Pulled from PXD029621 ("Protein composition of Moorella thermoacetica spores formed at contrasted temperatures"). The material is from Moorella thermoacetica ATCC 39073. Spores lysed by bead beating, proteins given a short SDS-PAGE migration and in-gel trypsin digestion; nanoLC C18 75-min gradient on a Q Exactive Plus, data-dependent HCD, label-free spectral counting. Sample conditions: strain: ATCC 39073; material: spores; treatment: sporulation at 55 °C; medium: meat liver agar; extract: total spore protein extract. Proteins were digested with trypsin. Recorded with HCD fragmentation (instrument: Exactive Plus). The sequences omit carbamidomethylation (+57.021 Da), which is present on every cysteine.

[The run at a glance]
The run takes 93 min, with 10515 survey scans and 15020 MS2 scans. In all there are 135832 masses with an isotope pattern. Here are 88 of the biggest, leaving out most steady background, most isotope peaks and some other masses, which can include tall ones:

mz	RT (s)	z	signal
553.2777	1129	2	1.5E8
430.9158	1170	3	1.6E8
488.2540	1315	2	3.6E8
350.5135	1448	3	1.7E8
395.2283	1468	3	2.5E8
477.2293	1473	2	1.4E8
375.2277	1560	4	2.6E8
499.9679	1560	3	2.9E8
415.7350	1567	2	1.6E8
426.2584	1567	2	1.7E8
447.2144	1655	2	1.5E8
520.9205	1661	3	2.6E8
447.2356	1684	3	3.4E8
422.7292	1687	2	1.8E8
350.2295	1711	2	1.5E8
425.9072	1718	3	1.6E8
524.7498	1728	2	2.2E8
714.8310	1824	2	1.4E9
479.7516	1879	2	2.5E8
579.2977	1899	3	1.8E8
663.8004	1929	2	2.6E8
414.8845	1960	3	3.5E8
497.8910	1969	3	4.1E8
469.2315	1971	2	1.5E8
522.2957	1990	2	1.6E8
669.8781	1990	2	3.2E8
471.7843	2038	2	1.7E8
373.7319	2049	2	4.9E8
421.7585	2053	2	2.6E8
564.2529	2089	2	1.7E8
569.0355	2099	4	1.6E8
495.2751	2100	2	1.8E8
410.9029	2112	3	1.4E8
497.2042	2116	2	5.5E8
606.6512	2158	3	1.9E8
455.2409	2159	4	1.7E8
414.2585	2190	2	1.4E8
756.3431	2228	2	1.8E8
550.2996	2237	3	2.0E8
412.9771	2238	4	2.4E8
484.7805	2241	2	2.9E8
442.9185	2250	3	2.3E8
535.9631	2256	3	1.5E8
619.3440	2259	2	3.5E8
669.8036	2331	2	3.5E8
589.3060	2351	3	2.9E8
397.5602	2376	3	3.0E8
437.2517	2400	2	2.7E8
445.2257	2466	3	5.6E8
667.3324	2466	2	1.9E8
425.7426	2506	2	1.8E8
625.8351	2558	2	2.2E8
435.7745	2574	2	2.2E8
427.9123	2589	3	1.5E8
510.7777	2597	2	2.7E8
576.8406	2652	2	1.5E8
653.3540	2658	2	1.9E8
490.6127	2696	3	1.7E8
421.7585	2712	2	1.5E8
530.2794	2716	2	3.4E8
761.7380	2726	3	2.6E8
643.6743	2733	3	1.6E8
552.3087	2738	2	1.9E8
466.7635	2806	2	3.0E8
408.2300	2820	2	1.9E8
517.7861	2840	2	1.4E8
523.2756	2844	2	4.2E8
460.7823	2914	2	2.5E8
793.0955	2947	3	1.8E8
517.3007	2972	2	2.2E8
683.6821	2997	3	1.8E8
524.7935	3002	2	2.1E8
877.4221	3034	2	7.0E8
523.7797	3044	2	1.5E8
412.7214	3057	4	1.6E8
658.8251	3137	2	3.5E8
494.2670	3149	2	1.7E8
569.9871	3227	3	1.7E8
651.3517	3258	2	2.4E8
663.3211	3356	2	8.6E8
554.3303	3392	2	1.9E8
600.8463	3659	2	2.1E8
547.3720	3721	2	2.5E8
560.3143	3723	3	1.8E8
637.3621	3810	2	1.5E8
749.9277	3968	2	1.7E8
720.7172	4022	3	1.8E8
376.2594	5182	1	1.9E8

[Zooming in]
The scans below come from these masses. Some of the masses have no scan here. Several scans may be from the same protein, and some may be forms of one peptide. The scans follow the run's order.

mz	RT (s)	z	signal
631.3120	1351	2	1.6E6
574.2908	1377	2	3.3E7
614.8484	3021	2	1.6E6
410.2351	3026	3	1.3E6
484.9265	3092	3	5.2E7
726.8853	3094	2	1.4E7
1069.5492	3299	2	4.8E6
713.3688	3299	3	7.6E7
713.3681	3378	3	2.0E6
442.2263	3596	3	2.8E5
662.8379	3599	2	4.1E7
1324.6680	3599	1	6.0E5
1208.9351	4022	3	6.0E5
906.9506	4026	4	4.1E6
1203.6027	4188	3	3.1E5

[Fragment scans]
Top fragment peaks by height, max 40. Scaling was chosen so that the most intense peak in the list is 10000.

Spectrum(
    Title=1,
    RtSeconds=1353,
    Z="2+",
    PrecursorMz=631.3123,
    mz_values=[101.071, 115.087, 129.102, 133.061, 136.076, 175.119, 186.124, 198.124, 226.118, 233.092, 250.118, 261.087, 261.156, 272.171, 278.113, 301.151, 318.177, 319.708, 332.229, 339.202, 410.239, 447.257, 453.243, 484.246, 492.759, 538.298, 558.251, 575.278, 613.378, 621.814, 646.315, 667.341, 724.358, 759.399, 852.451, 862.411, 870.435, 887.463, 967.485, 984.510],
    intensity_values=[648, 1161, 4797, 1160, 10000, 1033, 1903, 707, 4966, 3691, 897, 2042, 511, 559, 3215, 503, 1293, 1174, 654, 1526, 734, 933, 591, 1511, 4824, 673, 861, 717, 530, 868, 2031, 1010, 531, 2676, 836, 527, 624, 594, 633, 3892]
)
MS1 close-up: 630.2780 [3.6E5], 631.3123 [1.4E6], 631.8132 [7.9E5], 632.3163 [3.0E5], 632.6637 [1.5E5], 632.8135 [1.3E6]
Fragment assignments:
133.06 y1 +N
261.16 y2 +K
318.18 y3 +G
575.28 y5 +QE
646.32 y6 +A
759.40 y7 +L
887.46 y8 +Q
984.51 y9 +P
492.76 y9++
278.11 b2 +YN
301.15 y3-NH3
558.25 y5-NH3
870.44 y8-NH3
967.49 y9-NH3
484.25 y9-NH3++
261.09 b2-NH3
250.12 a2
186.12 int. GK
198.12 int. PQ-CO
226.12 int. PQ
339.20 int. PQL
410.24 int. PQLA
453.24 int. NPQL
538.30 int. PQLAQ
667.34 int. PQLAQE
101.07 immonium Q
136.08 immonium Y
Assignment: YNPQLAQEGKN
Estimated confidence: very strong
Protein: Pyruvate:ferredoxin oxidoreductase (Moth_0064, Q2RMD6)

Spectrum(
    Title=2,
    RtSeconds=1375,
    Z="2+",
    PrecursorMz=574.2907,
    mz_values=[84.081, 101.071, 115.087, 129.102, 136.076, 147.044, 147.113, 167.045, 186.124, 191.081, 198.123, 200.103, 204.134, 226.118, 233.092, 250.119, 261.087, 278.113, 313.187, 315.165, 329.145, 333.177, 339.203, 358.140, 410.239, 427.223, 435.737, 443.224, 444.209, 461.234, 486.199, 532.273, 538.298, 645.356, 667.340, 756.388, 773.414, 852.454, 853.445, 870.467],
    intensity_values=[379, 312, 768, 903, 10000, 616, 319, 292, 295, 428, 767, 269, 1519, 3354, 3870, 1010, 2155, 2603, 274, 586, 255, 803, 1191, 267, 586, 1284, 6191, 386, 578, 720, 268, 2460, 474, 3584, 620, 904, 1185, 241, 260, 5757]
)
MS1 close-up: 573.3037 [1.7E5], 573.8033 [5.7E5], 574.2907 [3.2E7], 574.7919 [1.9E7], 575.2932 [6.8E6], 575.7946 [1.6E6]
Compared with scan 1, the neutral mass is about 114.04 Da lighter. The peaks in common include scan 1's b2. Shifted by that mass: scan 1's y2 to 147.11 (y1 here), y3 to 204.13 (y2 here), y5 to 461.23 (y4 here), y6 to 532.27 (y5 here), y7 to 645.36 (y6 here).
Fragment assignments:
147.11 y1 +K
204.13 y2 +G
333.18 y3 +E
461.23 y4 +Q
532.27 y5 +A
645.36 y6 +L
773.41 y7 +Q
870.47 y8 +P
435.74 y8++
278.11 b2 +YN
129.10 y1-H2O
186.12 y2-H2O
315.17 y3-H2O
443.22 y4-H2O
444.21 y4-NH3
756.39 y7-NH3
852.45 y8-H2O
853.45 y8-NH3
427.22 y8-NH3++
261.09 b2-NH3
358.14 b3-NH3
486.20 b4-NH3
250.12 a2
198.12 int. PQ-CO
200.10 int. AQ
226.12 int. PQ
313.19 int. QLA
329.15 int. AQE
339.20 int. PQL
410.24 int. PQLA
538.30 int. PQLAQ
667.34 int. PQLAQE
84.08 immonium K-NH3
101.07 immonium Q
136.08 immonium Y
Assignment: YNPQLAQEGK
Estimated confidence: very strong
Protein: Pyruvate:ferredoxin oxidoreductase (Moth_0064, Q2RMD6)

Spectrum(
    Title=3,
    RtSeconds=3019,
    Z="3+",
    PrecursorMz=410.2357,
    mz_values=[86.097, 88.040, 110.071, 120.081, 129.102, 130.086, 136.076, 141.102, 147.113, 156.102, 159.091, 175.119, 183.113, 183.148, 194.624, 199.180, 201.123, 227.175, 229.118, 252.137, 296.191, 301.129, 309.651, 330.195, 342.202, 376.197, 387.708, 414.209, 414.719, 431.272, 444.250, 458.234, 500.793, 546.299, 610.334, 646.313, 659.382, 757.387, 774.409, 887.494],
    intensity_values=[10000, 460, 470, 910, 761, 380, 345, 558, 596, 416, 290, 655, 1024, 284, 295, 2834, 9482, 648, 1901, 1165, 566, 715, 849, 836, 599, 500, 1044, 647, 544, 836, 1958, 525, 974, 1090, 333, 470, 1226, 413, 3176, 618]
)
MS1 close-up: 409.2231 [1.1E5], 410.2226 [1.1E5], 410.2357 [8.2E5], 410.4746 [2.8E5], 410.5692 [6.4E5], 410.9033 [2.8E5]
Fragment assignments:
147.11 y1 +K
431.27 y3 +RQ
546.30 y4 +D
659.38 y5 +I
330.20 y5++
774.41 y6 +D
387.71 y6++
887.49 y7 +L
444.25 y7++
500.79 y8++ +L
229.12 b2 +DL
342.20 b3 +L
129.10 y1-H2O
130.09 y1-NH3
757.39 y6-NH3
88.04 a1
201.12 a2
199.18 int. LL-CO
227.18 int. LL
86.10 immonium L/I
Assignment: DLLLDIDRQK
Estimated confidence: very strong
Protein: Pyruvate:ferredoxin oxidoreductase (Moth_0064, Q2RMD6)

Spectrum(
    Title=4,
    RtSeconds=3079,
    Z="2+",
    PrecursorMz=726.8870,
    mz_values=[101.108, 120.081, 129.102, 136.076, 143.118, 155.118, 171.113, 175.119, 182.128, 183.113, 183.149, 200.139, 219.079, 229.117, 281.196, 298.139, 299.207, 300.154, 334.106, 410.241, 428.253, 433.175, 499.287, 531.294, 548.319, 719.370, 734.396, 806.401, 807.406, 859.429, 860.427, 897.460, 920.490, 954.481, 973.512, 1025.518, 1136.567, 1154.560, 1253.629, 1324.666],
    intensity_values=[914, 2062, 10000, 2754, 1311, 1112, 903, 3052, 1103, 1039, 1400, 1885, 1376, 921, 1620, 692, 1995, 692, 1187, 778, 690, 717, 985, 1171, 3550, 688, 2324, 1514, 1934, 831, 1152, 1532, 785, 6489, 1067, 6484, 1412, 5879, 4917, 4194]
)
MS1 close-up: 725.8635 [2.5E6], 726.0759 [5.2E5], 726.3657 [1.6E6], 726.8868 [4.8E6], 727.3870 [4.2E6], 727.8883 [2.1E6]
Fragment assignments:
175.12 y1 +R
548.32 y4 +PLY
734.40 y5 +W
897.46 y6 +Y
954.48 y7 +G
1025.52 y8 +A
1154.56 y9 +E
1253.63 y10 +V
1324.67 y11 +A
200.14 b2 +KA
299.21 b3 +V
428.25 b4 +E
499.29 b5 +A
719.37 b7 +GY
531.29 y4-NH3
182.13 b2-H2O
183.11 b2-NH3
281.20 b3-H2O
410.24 b4-H2O
101.11 a1
143.12 int. AV-CO
171.11 int. AV
229.12 int. VE
300.15 int. AVE
136.08 immonium Y
Assignment: KAVEAGYWPLYR
Estimated confidence: very strong
Protein: Pyruvate:ferredoxin oxidoreductase (Moth_0064, Q2RMD6)

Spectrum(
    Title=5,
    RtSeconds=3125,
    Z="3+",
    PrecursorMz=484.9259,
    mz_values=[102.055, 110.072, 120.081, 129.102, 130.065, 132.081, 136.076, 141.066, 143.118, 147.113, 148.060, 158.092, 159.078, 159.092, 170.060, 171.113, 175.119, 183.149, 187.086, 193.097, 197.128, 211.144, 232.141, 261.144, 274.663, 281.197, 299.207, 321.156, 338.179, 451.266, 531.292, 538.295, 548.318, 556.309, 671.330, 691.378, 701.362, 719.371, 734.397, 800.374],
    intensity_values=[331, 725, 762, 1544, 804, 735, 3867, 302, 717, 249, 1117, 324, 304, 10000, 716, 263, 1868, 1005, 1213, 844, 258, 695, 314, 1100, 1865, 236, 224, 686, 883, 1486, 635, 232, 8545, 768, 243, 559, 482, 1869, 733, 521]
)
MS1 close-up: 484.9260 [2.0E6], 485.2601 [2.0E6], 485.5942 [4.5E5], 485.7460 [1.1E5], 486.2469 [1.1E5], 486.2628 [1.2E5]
Same neutral mass as scan 4, in a different charge state. The peaks in common include scan 4's b3, b7, y1, y4 and y5.
Fragment assignments:
175.12 y1 +R
338.18 y2 +Y
451.27 y3 +L
548.32 y4 +P
274.66 y4++
734.40 y5 +W
299.21 b3 +KAV
556.31 b6 +EAG
719.37 b7 +Y
158.09 y1-NH3
321.16 y2-NH3
531.29 y4-NH3
281.20 b3-H2O
538.30 b6-H2O
701.36 b7-H2O
691.38 a7
143.12 int. AV-CO
171.11 int. AV
183.15 int. PL-CO
211.14 int. PL
102.06 immonium E
136.08 immonium Y
159.09 immonium W
Assignment: KAVEAGYWPLYR
Estimated confidence: very strong
Protein: Pyruvate:ferredoxin oxidoreductase (Moth_0064, Q2RMD6)

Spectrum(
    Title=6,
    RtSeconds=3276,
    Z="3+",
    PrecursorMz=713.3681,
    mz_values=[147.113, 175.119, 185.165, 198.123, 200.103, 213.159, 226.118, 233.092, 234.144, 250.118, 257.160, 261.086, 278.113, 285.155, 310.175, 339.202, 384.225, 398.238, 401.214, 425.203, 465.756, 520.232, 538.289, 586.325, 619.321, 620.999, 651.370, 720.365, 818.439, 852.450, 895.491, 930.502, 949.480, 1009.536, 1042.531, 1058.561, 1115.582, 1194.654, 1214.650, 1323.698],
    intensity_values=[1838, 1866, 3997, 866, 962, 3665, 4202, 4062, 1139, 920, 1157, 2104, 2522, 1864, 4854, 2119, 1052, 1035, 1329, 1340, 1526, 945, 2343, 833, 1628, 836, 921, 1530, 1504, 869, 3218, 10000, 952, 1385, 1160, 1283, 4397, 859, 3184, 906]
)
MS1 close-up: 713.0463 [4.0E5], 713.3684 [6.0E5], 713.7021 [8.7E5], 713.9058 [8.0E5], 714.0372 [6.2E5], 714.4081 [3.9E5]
Relative to scan 1, this peptide measures about 876.47 Da heavier. Recurring here: scan 1's b2. Moved by the same mass: that scan's y1 to 1009.54 (y8 here), y3 to 1194.65 (y10 here).
Fragment assignments:
147.11 y1 +K
310.18 y2 +Y
425.20 y3 +D
538.29 y4 +L
651.37 y5 +I
895.49 y7 +PF
1009.54 y8 +N
1194.65 y10 +GK
1323.70 y11 +E
818.44 y14++ +LAQ
621.00 y16+++ +PQ
278.11 b2 +YN
261.09 b2-NH3
250.12 a2
339.20 int. PQL
586.33 int. PFILD
Assignment: YNPQLAQEGKNPFILDYK
Estimated confidence: very strong
Protein: Pyruvate:ferredoxin oxidoreductase (Moth_0064, Q2RMD6)
Looks chimeric with: VIVGGAPITPEFAR/2 at m/z 713.91, with y1 175.12, b2 213.16, y5 619.32, y6 720.37, y8 930.50, y10 1058.56, y11 1115.58, y12 1214.65

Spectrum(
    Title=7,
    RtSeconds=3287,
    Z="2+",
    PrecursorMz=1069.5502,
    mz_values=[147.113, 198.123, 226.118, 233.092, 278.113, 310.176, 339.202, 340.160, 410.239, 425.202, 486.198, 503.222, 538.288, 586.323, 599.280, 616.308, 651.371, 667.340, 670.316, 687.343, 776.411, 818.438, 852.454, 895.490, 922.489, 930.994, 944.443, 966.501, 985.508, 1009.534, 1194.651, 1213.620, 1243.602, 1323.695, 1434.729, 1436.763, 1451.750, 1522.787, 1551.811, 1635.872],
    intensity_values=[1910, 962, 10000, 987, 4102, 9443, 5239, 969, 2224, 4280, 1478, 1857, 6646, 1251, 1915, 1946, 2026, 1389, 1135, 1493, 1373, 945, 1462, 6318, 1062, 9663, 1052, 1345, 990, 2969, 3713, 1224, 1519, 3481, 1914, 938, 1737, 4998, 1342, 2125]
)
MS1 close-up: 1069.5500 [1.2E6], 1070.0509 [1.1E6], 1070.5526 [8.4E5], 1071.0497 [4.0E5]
Same neutral mass as scan 6, at another charge and at about the same time. The peaks in common include that scan's y3, y4, y5, y7, y8, y10, y11 and y14++.
Fragment assignments:
147.11 y1 +K
310.18 y2 +Y
425.20 y3 +D
538.29 y4 +L
651.37 y5 +I
895.49 y7 +PF
1009.53 y8 +N
1194.65 y10 +GK
1323.70 y11 +E
1451.75 y12 +Q
1522.79 y13 +A
1635.87 y14 +L
818.44 y14++
930.99 y16++ +PQ
278.11 b2 +YN
503.22 b4 +PQ
616.31 b5 +L
687.34 b6 +A
944.44 b8 +QE
1243.60 b11 +GKN
1434.73 y12-NH3
922.49 y16-NH3++
486.20 b4-NH3
599.28 b5-NH3
670.32 b6-NH3
198.12 int. PQ-CO
226.12 int. PQ
339.20 int. PQL
340.16 int. NPQ
410.24 int. PQLA
586.32 int. PFILD
667.34 int. PQLAQE
Assignment: YNPQLAQEGKNPFILDYK
Estimated confidence: very strong
Protein: Pyruvate:ferredoxin oxidoreductase (Moth_0064, Q2RMD6)

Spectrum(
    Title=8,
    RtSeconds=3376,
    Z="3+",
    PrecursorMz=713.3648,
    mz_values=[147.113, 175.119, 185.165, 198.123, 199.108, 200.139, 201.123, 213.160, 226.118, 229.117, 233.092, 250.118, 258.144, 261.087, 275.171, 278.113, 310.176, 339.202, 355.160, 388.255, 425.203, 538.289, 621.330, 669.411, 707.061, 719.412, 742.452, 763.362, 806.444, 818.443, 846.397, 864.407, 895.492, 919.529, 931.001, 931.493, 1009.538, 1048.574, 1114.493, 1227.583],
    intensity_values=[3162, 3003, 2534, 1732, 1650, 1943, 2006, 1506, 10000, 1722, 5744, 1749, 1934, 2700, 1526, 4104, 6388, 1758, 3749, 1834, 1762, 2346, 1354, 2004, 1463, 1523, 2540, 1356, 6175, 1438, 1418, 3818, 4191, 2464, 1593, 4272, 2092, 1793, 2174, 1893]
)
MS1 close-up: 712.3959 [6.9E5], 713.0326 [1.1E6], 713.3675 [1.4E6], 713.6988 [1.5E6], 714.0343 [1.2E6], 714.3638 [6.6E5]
Same precursor as scan 6, but 2 min later. Shared peaks include scan 6's b2, y1, y2, y3, y4, y7, y8 and y14++.
Fragment assignments:
147.11 y1 +K
310.18 y2 +Y
425.20 y3 +D
538.29 y4 +L
895.49 y7 +PFI
1009.54 y8 +N
818.44 y14++
931.00 y16++ +PQ
278.11 b2 +YN
261.09 b2-NH3
250.12 a2
339.20 int. PQL
Assignment: YNPQLAQEGKNPFILDYK
Estimated confidence: strong
Protein: Pyruvate:ferredoxin oxidoreductase (Moth_0064, Q2RMD6)
Looks chimeric with: IDNKEYTPQEISAM[Oxidation]ILQK/3 at m/z 713.03, with b2 229.12, y2 275.17, y3 388.26, y6 719.41, b6 763.36, y7 806.44, b7 864.41, y8 919.53, y9 1048.57

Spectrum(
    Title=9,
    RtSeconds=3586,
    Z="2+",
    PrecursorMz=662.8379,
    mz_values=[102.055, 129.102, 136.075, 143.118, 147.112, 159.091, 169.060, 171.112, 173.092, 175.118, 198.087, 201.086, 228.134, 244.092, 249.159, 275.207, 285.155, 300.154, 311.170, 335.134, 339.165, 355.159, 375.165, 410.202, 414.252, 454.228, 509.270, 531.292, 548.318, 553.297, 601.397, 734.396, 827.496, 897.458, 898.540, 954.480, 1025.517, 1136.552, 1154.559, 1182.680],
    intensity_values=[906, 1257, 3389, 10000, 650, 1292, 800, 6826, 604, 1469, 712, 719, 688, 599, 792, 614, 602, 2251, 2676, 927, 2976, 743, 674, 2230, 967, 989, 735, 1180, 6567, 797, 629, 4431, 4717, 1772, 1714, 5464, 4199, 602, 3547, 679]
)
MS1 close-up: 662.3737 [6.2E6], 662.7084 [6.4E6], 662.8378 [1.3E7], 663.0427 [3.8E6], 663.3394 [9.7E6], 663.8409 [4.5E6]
Against scan 5, the neutral mass is about 128.09 Da lighter. Recurring here: that scan's y1, y4 and y5. Moved by the same mass: that scan's b3 to 171.11 (b2 here).
Fragment assignments:
175.12 y1 +R
548.32 y4 +PLY
734.40 y5 +W
897.46 y6 +Y
954.48 y7 +G
1025.52 y8 +A
1154.56 y9 +E
171.11 b2 +AV
300.15 b3 +E
531.29 y4-NH3
1136.55 y9-H2O
410.20 b5-H2O
143.12 a2
173.09 int. EA-CO
201.09 int. EA
102.06 immonium E
136.08 immonium Y
159.09 immonium W
Assignment: AVEAGYWPLYR
Estimated confidence: very strong
Protein: Pyruvate:ferredoxin oxidoreductase (Moth_0064, Q2RMD6)

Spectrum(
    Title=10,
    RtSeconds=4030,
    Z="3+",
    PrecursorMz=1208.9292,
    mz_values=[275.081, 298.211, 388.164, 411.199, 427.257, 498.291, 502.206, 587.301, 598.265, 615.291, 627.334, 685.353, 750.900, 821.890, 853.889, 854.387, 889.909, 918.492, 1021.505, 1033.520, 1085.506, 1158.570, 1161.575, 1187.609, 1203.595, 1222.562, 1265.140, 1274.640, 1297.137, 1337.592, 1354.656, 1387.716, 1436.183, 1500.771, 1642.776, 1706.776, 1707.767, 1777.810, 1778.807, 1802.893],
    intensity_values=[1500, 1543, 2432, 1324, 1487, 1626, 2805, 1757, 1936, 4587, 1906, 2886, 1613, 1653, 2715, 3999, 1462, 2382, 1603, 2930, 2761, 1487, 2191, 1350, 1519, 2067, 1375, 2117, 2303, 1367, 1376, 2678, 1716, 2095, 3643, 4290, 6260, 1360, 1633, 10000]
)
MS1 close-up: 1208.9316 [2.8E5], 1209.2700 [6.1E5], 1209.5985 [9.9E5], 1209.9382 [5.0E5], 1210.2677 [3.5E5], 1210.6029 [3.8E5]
Fragment assignments:
1085.51 y9
1222.56 y10 +H
1706.78 y14
853.89 y14++
1777.81 y15 +A
298.21 b3 +ALI
427.26 b4 +E
498.29 b5 +A
627.33 b6 +E
918.49 b8 +KY
1033.52 b9 +D
1387.72 b13
750.90 b14++ +I
1021.51 y9-CH4SO
1158.57 y10-CH4SO
1642.78 y14-CH4SO
821.89 y14-CH4SO++
685.35 b13-H2O++
388.16 int. CIN
854.39 y14++ isotope
1707.77 y14 isotope
1778.81 y15 isotope
Assignment: ALIEAEKYDGPSLIIAYAPCINHGINM[Oxidation]TYSQR
Estimated confidence: strong
Protein: Pyruvate:ferredoxin oxidoreductase (Moth_0064, Q2RMD6)

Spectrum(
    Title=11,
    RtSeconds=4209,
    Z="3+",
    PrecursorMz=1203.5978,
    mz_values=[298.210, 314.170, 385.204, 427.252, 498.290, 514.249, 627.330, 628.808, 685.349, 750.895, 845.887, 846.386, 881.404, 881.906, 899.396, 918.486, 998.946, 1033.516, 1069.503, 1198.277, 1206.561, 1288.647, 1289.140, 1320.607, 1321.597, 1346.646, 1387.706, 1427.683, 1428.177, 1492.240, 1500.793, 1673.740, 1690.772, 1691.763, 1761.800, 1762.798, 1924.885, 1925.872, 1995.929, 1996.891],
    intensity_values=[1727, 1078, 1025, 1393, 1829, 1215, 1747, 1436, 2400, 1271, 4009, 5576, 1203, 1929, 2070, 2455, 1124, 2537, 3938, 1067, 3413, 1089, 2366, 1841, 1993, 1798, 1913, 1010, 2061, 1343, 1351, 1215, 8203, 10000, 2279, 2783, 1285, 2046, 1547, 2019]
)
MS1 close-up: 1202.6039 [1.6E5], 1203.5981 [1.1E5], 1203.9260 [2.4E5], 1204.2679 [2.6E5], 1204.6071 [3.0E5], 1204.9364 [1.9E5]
Relative to scan 10, the neutral mass is about 15.99 Da lighter. The peaks in common include that scan's b3, b4, b5, b6, b8, b9, b13 and b14++. Moved by the same mass, divided by the ion's charge: scan 10's y9 to 1069.50, y10 to 1206.56, y14 to 1690.77, y14++ to 845.89, y15 to 1761.80.
Fragment assignments:
899.40 y7
1069.50 y9 +GI
1206.56 y10 +H
1320.61 y11 +N
1690.77 y14 +PCI
845.89 y14++
1761.80 y15 +A
881.40 y15++
1924.89 y16 +Y
1288.65 y23++
1427.68 y25++ +YD
298.21 b3 +ALI
427.25 b4 +E
498.29 b5 +A
627.33 b6 +E
918.49 b8 +KY
1033.52 b9 +D
1387.71 b13
1500.79 b14 +I
750.90 b14++
1673.74 y14-NH3
628.81 b12-H2O++
685.35 b13-H2O++
314.17 int. IEA
846.39 y14++ isotope
881.91 y15++ isotope
1289.14 y23++ isotope
1428.18 y25++ isotope
1691.76 y14 isotope
1762.80 y15 isotope
Assignment: ALIEAEKYDGPSLIIAYAPCINHGINMTYSQR
Estimated confidence: very strong
Protein: Pyruvate:ferredoxin oxidoreductase (Moth_0064, Q2RMD6)

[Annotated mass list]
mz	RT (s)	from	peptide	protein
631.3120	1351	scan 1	YNPQLAQEGKN	Moth_0064
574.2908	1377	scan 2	YNPQLAQEGK	Moth_0064
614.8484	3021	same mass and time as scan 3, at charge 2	DLLLDIDRQK	Moth_0064
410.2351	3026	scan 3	DLLLDIDRQK	Moth_0064
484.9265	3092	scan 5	KAVEAGYWPLYR	Moth_0064
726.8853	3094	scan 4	KAVEAGYWPLYR	Moth_0064
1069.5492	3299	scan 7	YNPQLAQEGKNPFILDYK	Moth_0064
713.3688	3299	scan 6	YNPQLAQEGKNPFILDYK	Moth_0064
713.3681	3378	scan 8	YNPQLAQEGKNPFILDYK	Moth_0064
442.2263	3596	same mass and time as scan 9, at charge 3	AVEAGYWPLYR	Moth_0064
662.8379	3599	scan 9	AVEAGYWPLYR	Moth_0064
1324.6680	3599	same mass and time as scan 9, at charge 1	AVEAGYWPLYR	Moth_0064
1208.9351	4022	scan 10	ALIEAEKYDGPSLIIAYAPCINHGINM[Oxidation]TYSQR	Moth_0064
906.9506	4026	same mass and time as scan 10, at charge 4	ALIEAEKYDGPSLIIAYAPCINHGINM[Oxidation]TYSQR	Moth_0064
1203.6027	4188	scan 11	ALIEAEKYDGPSLIIAYAPCINHGINMTYSQR	Moth_0064

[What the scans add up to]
- Scans 1, 2, 3, 4, 5, 6, 7, 8, 9, 10 and 11: 7 peptides of Pyruvate:ferredoxin oxidoreductase (Moth_0064, Q2RMD6). These scans cover residues 944-953, 1056-1087 and 1091-1120 of its 1171 residues.